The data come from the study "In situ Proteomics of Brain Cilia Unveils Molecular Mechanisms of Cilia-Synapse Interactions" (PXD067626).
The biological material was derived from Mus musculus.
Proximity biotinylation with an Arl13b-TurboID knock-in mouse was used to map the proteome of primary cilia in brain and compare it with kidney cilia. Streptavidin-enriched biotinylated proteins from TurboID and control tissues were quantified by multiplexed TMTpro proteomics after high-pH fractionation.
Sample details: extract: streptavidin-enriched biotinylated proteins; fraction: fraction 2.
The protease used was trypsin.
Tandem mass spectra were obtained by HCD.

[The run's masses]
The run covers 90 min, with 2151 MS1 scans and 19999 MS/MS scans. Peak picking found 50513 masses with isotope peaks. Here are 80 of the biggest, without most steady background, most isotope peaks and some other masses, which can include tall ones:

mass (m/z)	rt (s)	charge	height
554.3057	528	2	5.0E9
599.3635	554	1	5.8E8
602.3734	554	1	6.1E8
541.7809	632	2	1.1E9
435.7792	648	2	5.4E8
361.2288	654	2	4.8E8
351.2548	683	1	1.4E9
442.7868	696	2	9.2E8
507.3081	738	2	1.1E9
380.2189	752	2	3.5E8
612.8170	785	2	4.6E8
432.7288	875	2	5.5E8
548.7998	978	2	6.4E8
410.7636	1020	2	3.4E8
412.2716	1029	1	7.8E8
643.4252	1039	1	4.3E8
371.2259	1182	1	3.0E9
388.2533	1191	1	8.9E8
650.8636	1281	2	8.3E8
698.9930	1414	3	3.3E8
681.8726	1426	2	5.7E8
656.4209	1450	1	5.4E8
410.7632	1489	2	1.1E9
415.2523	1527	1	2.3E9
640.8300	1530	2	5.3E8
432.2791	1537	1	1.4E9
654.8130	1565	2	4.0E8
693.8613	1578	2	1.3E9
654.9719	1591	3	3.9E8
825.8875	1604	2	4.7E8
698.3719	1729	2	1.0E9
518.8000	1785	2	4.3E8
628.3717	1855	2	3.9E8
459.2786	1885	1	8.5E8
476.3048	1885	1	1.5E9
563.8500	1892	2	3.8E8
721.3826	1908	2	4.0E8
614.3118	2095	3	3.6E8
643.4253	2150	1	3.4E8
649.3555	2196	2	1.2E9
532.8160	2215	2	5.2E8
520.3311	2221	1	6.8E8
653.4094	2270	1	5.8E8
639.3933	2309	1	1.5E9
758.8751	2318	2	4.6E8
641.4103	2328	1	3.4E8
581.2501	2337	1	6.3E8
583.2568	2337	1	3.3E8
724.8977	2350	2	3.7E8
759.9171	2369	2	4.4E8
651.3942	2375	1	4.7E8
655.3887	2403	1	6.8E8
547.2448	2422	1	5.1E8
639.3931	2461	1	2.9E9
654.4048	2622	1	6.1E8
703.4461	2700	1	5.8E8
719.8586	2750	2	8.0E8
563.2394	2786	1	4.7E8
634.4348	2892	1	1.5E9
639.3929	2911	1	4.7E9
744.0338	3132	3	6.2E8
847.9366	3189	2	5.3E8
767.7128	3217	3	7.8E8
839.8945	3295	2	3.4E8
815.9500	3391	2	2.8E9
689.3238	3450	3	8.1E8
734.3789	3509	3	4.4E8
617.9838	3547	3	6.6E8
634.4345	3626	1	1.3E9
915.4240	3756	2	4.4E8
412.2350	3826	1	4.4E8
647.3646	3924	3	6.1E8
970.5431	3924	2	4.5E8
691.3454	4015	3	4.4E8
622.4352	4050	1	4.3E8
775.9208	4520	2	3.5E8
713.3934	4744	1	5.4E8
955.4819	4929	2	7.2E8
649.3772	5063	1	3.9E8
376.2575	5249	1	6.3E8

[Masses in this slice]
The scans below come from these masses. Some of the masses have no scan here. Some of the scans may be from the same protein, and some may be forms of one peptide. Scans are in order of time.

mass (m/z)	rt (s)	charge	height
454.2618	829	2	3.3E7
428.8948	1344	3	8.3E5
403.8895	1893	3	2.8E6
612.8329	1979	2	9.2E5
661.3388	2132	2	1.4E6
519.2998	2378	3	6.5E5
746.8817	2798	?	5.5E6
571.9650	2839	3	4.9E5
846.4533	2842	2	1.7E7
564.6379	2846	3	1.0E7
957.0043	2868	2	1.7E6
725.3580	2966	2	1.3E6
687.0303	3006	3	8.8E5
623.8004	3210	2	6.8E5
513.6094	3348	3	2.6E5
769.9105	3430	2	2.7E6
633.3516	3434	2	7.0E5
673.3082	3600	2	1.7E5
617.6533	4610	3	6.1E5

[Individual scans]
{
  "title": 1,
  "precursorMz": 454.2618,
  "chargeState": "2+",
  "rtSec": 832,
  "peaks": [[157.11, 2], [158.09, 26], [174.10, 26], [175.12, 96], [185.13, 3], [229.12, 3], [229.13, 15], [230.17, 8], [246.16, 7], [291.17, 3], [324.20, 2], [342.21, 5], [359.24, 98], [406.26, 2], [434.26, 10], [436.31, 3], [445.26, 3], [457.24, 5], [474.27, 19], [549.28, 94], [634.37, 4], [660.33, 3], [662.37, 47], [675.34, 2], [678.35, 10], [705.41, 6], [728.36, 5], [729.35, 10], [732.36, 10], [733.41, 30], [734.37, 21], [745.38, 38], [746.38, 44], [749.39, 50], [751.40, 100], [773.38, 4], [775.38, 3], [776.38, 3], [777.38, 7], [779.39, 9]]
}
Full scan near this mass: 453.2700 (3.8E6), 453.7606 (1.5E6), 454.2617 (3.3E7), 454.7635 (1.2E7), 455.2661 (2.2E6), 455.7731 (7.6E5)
Marked peaks: none
Best match: no confident match

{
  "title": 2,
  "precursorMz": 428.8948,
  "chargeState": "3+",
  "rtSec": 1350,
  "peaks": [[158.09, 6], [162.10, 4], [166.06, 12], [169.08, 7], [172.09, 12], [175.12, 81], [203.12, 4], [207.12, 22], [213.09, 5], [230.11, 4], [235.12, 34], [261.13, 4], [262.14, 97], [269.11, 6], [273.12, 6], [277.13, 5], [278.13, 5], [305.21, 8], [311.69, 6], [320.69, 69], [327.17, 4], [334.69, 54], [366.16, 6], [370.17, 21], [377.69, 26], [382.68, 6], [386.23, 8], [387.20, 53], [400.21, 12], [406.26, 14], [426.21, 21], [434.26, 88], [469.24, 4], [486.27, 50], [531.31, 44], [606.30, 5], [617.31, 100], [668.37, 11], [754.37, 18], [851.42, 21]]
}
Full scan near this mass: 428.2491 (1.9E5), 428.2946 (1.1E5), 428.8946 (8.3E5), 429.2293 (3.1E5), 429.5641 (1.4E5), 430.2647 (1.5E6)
Marked peaks:
m/z 617.31: y5+
m/z 434.26: b1+
m/z 175.12: y1+
m/z 334.69: b3++
m/z 387.20: y3+
m/z 486.27: y4+
m/z 531.31: b2+
m/z 235.12: int PH
m/z 377.69: y6++
m/z 207.12: int PH-CO
m/z 370.17: y3-NH3+
m/z 851.42: y7+
m/z 426.21: y7++
m/z 754.37: y6+
m/z 406.26: a1+
m/z 400.21: b4++
m/z 668.37: b3+
m/z 305.21: tag ion
m/z 273.12: y2-NH3+
m/z 158.09: y1-NH3+
m/z 366.16: int PHM
m/z 269.11: int HM
m/z 213.09: int PD
m/z 469.24: y4-NH3+
Best match: [TMTpro]-EPHMVPDR (99%)
Source protein: Versican core protein (Vcan, Q62059)

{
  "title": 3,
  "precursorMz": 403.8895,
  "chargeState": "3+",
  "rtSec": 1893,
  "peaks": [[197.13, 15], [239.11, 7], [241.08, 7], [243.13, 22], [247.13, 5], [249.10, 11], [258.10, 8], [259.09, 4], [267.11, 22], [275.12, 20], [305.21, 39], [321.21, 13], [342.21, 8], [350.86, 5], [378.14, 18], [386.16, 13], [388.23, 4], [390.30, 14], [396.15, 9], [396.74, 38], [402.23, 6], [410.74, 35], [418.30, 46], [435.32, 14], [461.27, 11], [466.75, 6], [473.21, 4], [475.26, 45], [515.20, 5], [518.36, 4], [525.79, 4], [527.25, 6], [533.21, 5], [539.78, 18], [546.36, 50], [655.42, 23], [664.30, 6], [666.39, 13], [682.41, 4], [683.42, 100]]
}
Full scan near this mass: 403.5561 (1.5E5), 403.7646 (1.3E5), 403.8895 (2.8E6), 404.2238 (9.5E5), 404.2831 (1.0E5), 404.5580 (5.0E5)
Marked peaks:
m/z 683.42: b3+
m/z 546.36: b2+
m/z 418.30: b1+
m/z 475.26: b5++
m/z 305.21: tag ion
m/z 410.74: b4++
m/z 655.42: a3+
m/z 267.11: int HE
m/z 243.13: y2-H2O+
m/z 275.12: int HH
m/z 539.78: b6++
m/z 378.14: int HEE-H2O
m/z 390.30: a1+
m/z 666.39: b3-NH3+
m/z 249.10: int HE-H2O
m/z 396.15: int HEE
m/z 342.21: b3++
m/z 239.11: int HE-CO
m/z 241.08: int EE-H2O
m/z 664.30: y5+
m/z 527.25: y4+
m/z 466.75: b5-NH3++
m/z 402.23: b4-NH3++
m/z 247.13: int HH-CO
m/z 533.21: int HHEE
m/z 518.36: a2+
m/z 259.09: int EE
Best match: [TMTpro]-LQHHEEL (99%)
Source protein: ATP-dependent 6-phosphofructokinase, platelet type (Pfkp, Q9WUA3)

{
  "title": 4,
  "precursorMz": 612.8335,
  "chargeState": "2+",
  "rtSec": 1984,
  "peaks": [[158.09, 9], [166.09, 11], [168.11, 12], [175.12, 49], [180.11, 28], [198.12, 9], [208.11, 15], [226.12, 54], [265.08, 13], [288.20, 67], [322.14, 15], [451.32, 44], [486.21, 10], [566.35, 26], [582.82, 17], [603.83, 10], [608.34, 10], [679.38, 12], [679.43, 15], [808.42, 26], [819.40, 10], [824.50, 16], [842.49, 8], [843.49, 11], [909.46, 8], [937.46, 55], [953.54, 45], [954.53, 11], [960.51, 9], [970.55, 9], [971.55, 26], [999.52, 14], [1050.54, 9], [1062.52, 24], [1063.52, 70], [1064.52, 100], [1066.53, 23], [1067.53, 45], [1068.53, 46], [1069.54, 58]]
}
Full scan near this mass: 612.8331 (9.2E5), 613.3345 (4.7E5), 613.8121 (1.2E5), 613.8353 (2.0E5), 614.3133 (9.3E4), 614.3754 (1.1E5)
Marked peaks:
m/z 288.20: y2+
m/z 937.46: b6+
m/z 175.12: y1+
m/z 808.42: b5+
m/z 679.38: b4+
m/z 819.40: y7+
m/z 603.83: parent-H2O++
m/z 608.34: b3+
m/z 158.09: y1-NH3+
m/z 1050.54: b7+
m/z 909.46: a6+
Best match: [TMTpro]-TAMAEEIR (99%)
Source protein: Mitofusin-2 (Mfn2, Q80U63)

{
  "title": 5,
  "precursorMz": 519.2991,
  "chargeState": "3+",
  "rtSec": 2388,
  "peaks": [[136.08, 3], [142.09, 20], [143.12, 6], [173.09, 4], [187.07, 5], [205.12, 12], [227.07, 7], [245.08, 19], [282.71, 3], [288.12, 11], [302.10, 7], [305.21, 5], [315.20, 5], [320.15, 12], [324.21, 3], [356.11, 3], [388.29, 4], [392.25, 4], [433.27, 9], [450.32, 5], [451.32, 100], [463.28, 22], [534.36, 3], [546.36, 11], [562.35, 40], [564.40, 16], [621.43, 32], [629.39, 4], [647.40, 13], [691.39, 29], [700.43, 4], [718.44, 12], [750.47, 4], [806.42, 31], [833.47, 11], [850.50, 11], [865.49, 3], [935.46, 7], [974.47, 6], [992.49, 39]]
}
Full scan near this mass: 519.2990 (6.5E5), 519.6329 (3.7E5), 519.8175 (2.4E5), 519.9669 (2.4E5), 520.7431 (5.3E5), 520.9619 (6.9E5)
Marked peaks:
m/z 451.32: y1+
m/z 562.35: b3+
m/z 992.49: b7+
m/z 621.43: y3+
m/z 806.42: b5+
m/z 691.39: b4+
m/z 463.28: b2+
m/z 245.08: int ED
m/z 564.40: y2+
m/z 227.07: int ED-H2O
m/z 935.46: b6+
m/z 302.10: int DEG
m/z 974.47: b7-H2O+
m/z 305.21: tag ion
m/z 187.07: int EG
m/z 392.25: b1+
m/z 750.47: y4+
m/z 865.49: y5+
m/z 534.36: a3+
m/z 282.71: y2++
Best match: [TMTpro]-SAVEDEGLK[TMTpro] (99%)
Source protein: Heat shock 70 kDa protein 1A (Hspa1a, Q61696) (or a close relative)

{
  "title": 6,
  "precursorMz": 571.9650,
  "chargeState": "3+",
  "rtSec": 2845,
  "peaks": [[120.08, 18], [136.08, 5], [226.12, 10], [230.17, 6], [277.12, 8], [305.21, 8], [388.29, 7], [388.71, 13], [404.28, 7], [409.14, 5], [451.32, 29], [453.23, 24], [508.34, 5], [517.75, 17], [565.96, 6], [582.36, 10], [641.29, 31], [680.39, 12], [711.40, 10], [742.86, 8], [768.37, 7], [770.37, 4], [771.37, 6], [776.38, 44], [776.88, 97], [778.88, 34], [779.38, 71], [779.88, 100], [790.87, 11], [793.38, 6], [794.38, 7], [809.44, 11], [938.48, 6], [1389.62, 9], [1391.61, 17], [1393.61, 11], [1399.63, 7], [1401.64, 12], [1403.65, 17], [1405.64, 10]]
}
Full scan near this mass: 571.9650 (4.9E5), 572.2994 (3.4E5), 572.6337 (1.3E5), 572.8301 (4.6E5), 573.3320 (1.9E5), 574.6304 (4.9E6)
Marked peaks: none
Best match: none found

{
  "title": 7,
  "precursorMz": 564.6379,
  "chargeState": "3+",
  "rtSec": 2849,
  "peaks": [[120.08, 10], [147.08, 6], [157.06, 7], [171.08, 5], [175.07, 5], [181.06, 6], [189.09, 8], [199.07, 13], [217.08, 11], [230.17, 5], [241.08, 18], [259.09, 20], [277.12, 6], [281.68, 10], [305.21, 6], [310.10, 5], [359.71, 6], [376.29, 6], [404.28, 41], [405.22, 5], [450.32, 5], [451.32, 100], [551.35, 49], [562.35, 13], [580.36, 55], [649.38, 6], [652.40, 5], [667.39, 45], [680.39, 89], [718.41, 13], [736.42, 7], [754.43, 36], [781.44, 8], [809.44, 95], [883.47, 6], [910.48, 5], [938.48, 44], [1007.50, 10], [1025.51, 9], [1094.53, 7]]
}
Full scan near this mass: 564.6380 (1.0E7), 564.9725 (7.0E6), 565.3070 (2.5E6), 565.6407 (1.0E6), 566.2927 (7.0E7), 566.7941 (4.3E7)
Marked peaks:
m/z 451.32: y1+
m/z 809.44: b4+
m/z 680.39: b3+
m/z 580.36: y2+
m/z 551.35: b2+
m/z 667.39: y3+
m/z 938.48: b5+
m/z 404.28: b1+
m/z 754.43: y4+
m/z 259.09: int EE
m/z 241.08: int EE-H2O
m/z 562.35: y2-H2O+
m/z 199.07: int ES-H2O
m/z 217.08: int ES
m/z 120.08: imm(F)
m/z 1007.50: b6-H2O+
m/z 281.68: y2-H2O++
m/z 1025.51: b6+
m/z 189.09: int ES-CO
m/z 781.44: a4+
m/z 157.06: int SS-H2O
m/z 1094.53: b7-H2O+
m/z 736.42: y4-H2O+
m/z 277.12: int FE
m/z 376.29: a1+
m/z 649.38: y3-H2O+
m/z 305.21: tag ion
m/z 883.47: y5+
m/z 147.08: int SS-CO
m/z 910.48: a5+
m/z 175.07: int SS
m/z 652.40: a3+
Best match: [TMTpro]-VFEEESSEK[TMTpro] (99%)
Source protein: Versican core protein (Vcan, Q62059)

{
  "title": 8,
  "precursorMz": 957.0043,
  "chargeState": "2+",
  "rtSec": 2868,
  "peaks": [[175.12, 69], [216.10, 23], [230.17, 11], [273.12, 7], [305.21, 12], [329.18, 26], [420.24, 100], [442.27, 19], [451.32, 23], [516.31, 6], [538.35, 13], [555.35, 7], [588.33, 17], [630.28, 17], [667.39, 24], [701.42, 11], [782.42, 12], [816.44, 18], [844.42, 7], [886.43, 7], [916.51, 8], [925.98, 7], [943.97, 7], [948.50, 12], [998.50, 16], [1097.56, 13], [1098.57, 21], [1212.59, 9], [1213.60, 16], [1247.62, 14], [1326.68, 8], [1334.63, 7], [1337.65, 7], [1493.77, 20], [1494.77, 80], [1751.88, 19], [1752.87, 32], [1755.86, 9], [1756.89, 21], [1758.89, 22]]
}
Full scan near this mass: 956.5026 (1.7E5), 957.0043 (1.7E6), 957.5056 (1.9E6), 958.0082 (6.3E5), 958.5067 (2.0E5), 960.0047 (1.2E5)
Marked peaks:
m/z 420.24: b1+
m/z 667.39: y3+
m/z 451.32: y1+
m/z 1493.77: y11+
m/z 816.44: b5+
m/z 588.33: b3+
m/z 998.50: y6+
m/z 538.35: y2+
m/z 1097.56: y7+
m/z 305.21: tag ion
m/z 782.42: y4+
m/z 948.50: parent-NH3++
m/z 701.42: b4+
m/z 1212.59: y8+
Best match: [TMTpro]-DPALDVSEDESK[TMTpro] (99%)
Source protein: Versican core protein (Vcan, Q62059)

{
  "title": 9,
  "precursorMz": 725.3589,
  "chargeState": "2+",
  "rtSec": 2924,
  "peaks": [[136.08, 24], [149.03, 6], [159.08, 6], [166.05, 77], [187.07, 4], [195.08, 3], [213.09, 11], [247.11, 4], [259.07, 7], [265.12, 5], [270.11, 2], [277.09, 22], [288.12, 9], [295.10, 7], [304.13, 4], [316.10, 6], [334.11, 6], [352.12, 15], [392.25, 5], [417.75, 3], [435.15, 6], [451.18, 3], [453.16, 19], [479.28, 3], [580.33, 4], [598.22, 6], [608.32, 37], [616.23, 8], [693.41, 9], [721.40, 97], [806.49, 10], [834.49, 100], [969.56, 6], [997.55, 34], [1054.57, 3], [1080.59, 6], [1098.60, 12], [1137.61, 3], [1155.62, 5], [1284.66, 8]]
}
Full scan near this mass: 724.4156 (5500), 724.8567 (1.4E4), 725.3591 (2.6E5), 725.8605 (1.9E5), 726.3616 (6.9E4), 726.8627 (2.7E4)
Marked peaks:
m/z 834.49: b5+
m/z 721.40: b4+
m/z 166.05: y1+
m/z 608.32: b3+
m/z 997.55: b6+
m/z 136.08: imm(Y)
m/z 277.09: y2-H2O+
m/z 453.16: y4+
m/z 352.12: y3+
m/z 1098.60: b7+
m/z 806.49: a5+
m/z 693.41: a4+
m/z 288.12: y3-CH4SO+
m/z 1284.66: b9+
m/z 616.23: y5+
m/z 295.10: y2+
m/z 159.08: int TG
m/z 598.22: y5-H2O+
m/z 969.56: a6+
m/z 334.11: y3-H2O+
m/z 1080.59: b7-H2O+
m/z 435.15: y4-H2O+
m/z 392.25: b1+
m/z 1155.62: b8+
m/z 265.12: int YT
m/z 580.33: a3+
m/z 187.07: int GE
m/z 247.11: int YT-H2O
m/z 451.18: int YTGE
m/z 479.28: b2+
m/z 1137.61: b8-H2O+
Best match: [TMTpro]-SSELIYTGEM[Oxidation] (99%)
Source protein: Rho guanine nucleotide exchange factor 9 (Arhgef9, Q3UTH8)

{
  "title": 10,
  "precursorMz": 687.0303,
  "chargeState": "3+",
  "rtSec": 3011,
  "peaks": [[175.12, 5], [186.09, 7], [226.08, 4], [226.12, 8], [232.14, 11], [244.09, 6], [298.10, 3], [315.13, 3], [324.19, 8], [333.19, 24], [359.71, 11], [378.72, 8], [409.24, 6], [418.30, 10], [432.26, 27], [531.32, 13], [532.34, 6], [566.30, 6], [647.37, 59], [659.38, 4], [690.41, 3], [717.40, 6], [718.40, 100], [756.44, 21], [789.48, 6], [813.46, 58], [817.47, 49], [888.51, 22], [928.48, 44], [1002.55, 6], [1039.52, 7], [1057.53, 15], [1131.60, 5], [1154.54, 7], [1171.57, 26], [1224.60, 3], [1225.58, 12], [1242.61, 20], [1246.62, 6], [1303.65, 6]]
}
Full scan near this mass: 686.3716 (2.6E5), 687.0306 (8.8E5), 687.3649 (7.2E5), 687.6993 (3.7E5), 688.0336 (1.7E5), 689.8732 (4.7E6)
Marked peaks:
m/z 718.40: b4+
m/z 647.37: b3+
m/z 813.46: y8+
m/z 817.47: b5+
m/z 928.48: y9+
m/z 432.26: y4+
m/z 1171.57: y11+
m/z 333.19: y3+
m/z 888.51: b6+
m/z 756.44: y7+
m/z 1242.61: y12+
m/z 1057.53: y10+
m/z 531.32: y5+
m/z 1225.58: y12-NH3+
m/z 232.14: y2+
m/z 418.30: b1+
m/z 226.12: int PQ
m/z 378.72: y7++
m/z 186.09: int AN
m/z 1154.54: y11-NH3+
m/z 1039.52: y10-H2O+
m/z 532.34: b2+
m/z 1303.65: b10+
m/z 789.48: a5+
m/z 1246.62: b9+
m/z 1002.55: b7+
m/z 244.09: int NE
m/z 175.12: y1+
m/z 1131.60: b8+
m/z 659.38: y6+
m/z 226.08: int NE-H2O
m/z 315.13: int ANE
m/z 1224.60: y12-H2O+
m/z 690.41: a4+
Best match: [TMTpro]-INDAVANEDGPQVVTGR (99%)
Source protein: Membrane-associated phosphatidylinositol transfer protein 2 (Pitpnm2, Q6ZPQ6)

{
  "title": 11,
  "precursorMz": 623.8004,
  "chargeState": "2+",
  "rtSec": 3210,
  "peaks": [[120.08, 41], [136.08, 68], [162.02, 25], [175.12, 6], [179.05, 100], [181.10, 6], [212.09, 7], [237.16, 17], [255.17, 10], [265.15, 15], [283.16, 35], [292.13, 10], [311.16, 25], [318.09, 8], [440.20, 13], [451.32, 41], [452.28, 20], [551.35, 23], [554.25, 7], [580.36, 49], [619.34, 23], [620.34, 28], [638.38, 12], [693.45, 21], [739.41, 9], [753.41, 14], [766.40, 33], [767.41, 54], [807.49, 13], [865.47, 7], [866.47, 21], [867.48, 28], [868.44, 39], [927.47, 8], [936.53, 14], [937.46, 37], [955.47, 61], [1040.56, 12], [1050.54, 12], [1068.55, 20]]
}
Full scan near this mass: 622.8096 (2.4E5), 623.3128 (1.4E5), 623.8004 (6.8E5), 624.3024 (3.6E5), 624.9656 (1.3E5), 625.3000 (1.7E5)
Marked peaks:
m/z 179.05: y1+
m/z 955.47: b6+
m/z 120.08: imm(F)
m/z 868.44: b5+
m/z 937.46: b6-H2O+
m/z 551.35: b2+
m/z 452.28: b1+
m/z 1068.55: b7+
m/z 753.41: b4+
m/z 1040.56: a7+
m/z 1050.54: b7-H2O+
m/z 638.38: b3+
m/z 292.13: y2+
m/z 927.47: a6+
m/z 318.09: int SDD
Best match: [TMTpro]-FVSDDSIC[Carbamidomethyl] (99%)
Source protein: ATP-dependent 6-phosphofructokinase, platelet type (Pfkp, Q9WUA3)

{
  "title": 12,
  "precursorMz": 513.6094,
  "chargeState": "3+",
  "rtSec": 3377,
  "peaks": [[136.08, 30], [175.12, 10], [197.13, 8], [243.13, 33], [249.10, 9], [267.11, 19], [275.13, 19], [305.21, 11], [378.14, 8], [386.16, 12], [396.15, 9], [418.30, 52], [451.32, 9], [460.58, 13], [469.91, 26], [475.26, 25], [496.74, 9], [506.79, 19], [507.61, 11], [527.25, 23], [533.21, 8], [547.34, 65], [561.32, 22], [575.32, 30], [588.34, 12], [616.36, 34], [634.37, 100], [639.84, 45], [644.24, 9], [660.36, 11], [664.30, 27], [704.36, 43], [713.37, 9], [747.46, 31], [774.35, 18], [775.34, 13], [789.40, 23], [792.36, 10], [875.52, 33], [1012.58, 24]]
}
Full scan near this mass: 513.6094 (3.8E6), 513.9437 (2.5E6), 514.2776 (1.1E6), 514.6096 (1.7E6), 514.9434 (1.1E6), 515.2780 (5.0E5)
Relative to scan 3, this peptide measures about 329.16 Da heavier. Recurring here: that scan's b1+, y4+ and y5+. Moved by the same mass, divided by the ion's charge: that scan's b2+ to 875.52 (b5+ here), b3+ to 1012.58 (b6+ here), b3++ to 506.79 (b6++ here), b4++ to 575.32 (b7++ here), b5++ to 639.84 (b8++ here).
Marked peaks:
m/z 634.37: b3+
m/z 547.34: b2+
m/z 418.30: b1+
m/z 639.84: b8++
m/z 704.36: b9++
m/z 616.36: b3-H2O+
m/z 243.13: y2-H2O+
m/z 875.52: b5+
m/z 747.46: b4+
m/z 575.32: b7++
m/z 664.30: y5+
m/z 1012.58: b6+
m/z 527.25: y4+
m/z 506.79: b6++
m/z 275.13: int HH
m/z 267.11: int HE
m/z 774.35: y6-H2O+
m/z 775.34: y6-NH3+
m/z 507.61: parent-H2O+++
m/z 305.21: tag ion
m/z 792.36: y6+
m/z 249.10: int HE-H2O
m/z 396.15: int HEE
m/z 496.74: y8++
m/z 533.21: int HHEE
m/z 378.14: int HEE-H2O
Best match: [TMTpro]-LESLQHHEEL (99%)
Source protein: ATP-dependent 6-phosphofructokinase, platelet type (Pfkp, Q9WUA3)

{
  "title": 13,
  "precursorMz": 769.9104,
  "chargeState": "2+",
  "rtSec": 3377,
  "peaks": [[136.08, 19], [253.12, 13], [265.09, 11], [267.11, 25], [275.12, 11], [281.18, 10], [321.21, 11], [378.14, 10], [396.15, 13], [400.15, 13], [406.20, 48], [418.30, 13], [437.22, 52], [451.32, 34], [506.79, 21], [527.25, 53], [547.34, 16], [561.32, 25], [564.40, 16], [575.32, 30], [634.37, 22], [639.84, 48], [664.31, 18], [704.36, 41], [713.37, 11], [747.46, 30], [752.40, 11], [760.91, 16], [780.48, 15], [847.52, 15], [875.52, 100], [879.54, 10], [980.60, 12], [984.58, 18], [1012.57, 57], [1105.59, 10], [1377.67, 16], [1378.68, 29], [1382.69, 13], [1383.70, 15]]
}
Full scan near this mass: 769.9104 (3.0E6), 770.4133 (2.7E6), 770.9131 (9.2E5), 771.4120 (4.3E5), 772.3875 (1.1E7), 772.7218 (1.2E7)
The same neutral mass as scan 12, in a different charge state and at about the same time. Recurring here: that scan's b5+, b6+, b6++, b7++, b8++, b9++, y4+ and y5+.
Marked peaks:
m/z 875.52: b5+
m/z 1012.57: b6+
m/z 527.25: y4+
m/z 639.84: b8++
m/z 704.36: b9++
m/z 747.46: b4+
m/z 575.32: b7++
m/z 267.11: int HE
m/z 634.37: b3+
m/z 506.79: b6++
m/z 664.31: y5+
m/z 984.58: a6+
m/z 760.91: parent-H2O++
m/z 547.34: b2+
m/z 847.52: a5+
m/z 418.30: b1+
m/z 396.15: int HEE
m/z 275.12: int HH
m/z 378.14: int HEE-H2O
Best match: [TMTpro]-LESLQHHEEL (99%)
Source protein: ATP-dependent 6-phosphofructokinase, platelet type (Pfkp, Q9WUA3)

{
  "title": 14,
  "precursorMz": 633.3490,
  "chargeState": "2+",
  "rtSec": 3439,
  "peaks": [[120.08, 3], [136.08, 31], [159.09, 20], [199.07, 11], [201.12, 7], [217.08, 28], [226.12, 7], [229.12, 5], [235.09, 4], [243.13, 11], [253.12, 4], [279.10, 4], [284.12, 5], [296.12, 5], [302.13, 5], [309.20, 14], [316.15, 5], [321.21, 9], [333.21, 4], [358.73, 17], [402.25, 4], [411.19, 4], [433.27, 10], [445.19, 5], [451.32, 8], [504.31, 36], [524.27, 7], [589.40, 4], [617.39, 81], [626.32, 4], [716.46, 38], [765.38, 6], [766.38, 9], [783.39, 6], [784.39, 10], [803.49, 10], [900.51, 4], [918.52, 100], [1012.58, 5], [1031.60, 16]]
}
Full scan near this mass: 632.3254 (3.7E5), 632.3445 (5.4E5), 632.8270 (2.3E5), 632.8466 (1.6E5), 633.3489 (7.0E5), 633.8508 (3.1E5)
Marked peaks:
m/z 918.52: b6+
m/z 617.39: b3+
m/z 716.46: b4+
m/z 504.31: b2+
m/z 217.08: y2-H2O+
m/z 1031.60: b7+
m/z 243.13: int LE
m/z 433.27: b1+
m/z 803.49: b5+
m/z 201.12: int DL-CO
m/z 316.15: int SDL
m/z 302.13: int VSD
m/z 229.12: int DL
m/z 284.12: int VSD-H2O
m/z 445.19: y4-H2O+
m/z 589.40: a3+
m/z 235.09: y2+
m/z 900.51: b6-H2O+
Best match: [TMTpro]-QALVSDLES (99%)
Source protein: Tripartite motif-containing protein 3 (Trim3, Q9R1R2)

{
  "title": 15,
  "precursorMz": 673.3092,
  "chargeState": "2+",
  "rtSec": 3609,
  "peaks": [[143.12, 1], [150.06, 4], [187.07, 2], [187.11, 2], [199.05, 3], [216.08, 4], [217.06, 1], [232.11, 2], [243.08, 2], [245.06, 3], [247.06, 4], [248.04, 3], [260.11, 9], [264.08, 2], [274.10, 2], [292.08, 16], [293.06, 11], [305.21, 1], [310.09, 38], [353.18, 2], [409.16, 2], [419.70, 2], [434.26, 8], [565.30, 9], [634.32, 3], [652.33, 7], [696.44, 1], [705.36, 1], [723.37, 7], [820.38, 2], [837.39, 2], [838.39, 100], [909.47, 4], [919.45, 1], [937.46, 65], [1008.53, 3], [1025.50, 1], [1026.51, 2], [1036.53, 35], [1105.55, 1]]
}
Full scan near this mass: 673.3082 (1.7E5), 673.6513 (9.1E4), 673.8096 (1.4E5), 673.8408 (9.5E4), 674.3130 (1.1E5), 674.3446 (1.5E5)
Marked peaks:
m/z 838.39: b5+
m/z 937.46: b6+
m/z 310.09: y2+
m/z 1036.53: b7+
m/z 292.08: y2-H2O+
m/z 565.30: b2+
m/z 260.11: int VC[Carbamidomethyl]
m/z 434.26: b1+
m/z 723.37: b4+
m/z 652.33: b3+
m/z 909.47: a6+
m/z 150.06: y1+
m/z 1008.53: a7+
m/z 634.32: b3-H2O+
m/z 274.10: int SAD
m/z 232.11: int VC[Carbamidomethyl]-CO
m/z 409.16: y3+
m/z 187.07: int AD
m/z 820.38: b5-H2O+
m/z 919.45: b6-H2O+
m/z 705.36: b4-H2O+
m/z 305.21: tag ion
Best match: [TMTpro]-EMSADVVC[Carbamidomethyl]M (99%)
Source protein: Splicing factor 3B subunit 3 (Sf3b3, Q921M3)

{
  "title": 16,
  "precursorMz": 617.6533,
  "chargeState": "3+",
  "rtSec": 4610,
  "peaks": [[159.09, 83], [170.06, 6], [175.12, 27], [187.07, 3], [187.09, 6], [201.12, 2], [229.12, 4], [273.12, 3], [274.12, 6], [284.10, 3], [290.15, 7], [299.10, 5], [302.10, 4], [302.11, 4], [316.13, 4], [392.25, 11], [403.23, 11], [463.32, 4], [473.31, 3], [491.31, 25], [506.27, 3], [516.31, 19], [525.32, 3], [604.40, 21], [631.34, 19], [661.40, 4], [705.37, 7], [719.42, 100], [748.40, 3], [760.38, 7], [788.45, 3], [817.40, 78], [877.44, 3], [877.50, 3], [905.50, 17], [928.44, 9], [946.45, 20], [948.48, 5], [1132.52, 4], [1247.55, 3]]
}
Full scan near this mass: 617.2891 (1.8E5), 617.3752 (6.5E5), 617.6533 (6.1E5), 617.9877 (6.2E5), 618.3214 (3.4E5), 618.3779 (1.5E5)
Marked peaks:
m/z 719.42: b4+
m/z 159.09: imm(W)
m/z 817.40: y7+
m/z 175.12: y1+
m/z 491.31: b2+
m/z 604.40: b3+
m/z 946.45: y8+
m/z 631.34: y5+
m/z 516.31: y4+
m/z 905.50: b5+
m/z 403.23: y3+
m/z 392.25: b1+
m/z 928.44: y8-H2O+
m/z 290.15: y2+
m/z 760.38: y6+
m/z 274.12: int DW-CO
m/z 229.12: int LD
m/z 1132.52: y9+
m/z 302.11: int DW
m/z 316.13: int WE
m/z 302.10: int GED
m/z 463.32: a2+
m/z 1247.55: y10+
m/z 187.07: int EG
m/z 273.12: y2-NH3+
m/z 473.31: b2-H2O+
m/z 201.12: int LD-CO
Best match: [TMTpro]-SVLDWEGEDILDR (99%)
Source protein: Rho guanine nucleotide exchange factor 9 (Arhgef9, Q3UTH8)

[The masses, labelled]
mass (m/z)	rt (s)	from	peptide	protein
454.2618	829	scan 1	unknown	-
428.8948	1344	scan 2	[TMTpro]-EPHMVPDR	Vcan
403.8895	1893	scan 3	[TMTpro]-LQHHEEL	Pfkp
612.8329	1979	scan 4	[TMTpro]-TAMAEEIR	Mfn2
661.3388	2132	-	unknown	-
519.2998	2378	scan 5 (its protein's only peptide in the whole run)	[TMTpro]-SAVEDEGLK[TMTpro]	Hspa1a (or a close relative) (rests on one peptide)
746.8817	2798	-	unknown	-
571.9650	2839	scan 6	unknown	-
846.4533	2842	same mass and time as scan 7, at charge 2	[TMTpro]-VFEEESSEK[TMTpro]	Vcan
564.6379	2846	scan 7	[TMTpro]-VFEEESSEK[TMTpro]	Vcan
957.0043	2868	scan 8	[TMTpro]-DPALDVSEDESK[TMTpro]	Vcan
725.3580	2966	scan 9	[TMTpro]-SSELIYTGEM[Oxidation]	Arhgef9
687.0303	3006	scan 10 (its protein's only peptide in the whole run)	[TMTpro]-INDAVANEDGPQVVTGR	Pitpnm2 (rests on one peptide)
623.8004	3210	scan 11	[TMTpro]-FVSDDSIC[Carbamidomethyl]	Pfkp
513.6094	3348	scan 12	[TMTpro]-LESLQHHEEL	Pfkp
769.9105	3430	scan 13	[TMTpro]-LESLQHHEEL	Pfkp
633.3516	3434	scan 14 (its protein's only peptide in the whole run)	[TMTpro]-QALVSDLES	Trim3 (rests on one peptide)
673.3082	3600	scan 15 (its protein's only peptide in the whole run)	[TMTpro]-EMSADVVC[Carbamidomethyl]M	Sf3b3 (rests on one peptide)
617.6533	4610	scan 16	[TMTpro]-SVLDWEGEDILDR	Arhgef9

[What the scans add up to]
- Scans 2, 7 and 8: 3 peptides of Versican core protein (Vcan, Q62059). These scans cover residues 374-381, 1212-1220 and 2868-2879 of its 3357 residues.
- Scans 3, 11, 12 and 13: 3 peptides of ATP-dependent 6-phosphofructokinase, platelet type (Pfkp, Q9WUA3). These scans cover residues 710-717 and 775-784 of its 784 residues.
- Scans 9 and 16: 2 peptides of Rho guanine nucleotide exchange factor 9 (Arhgef9, Q3UTH8). These scans cover residues 303-325 of its 516 residues.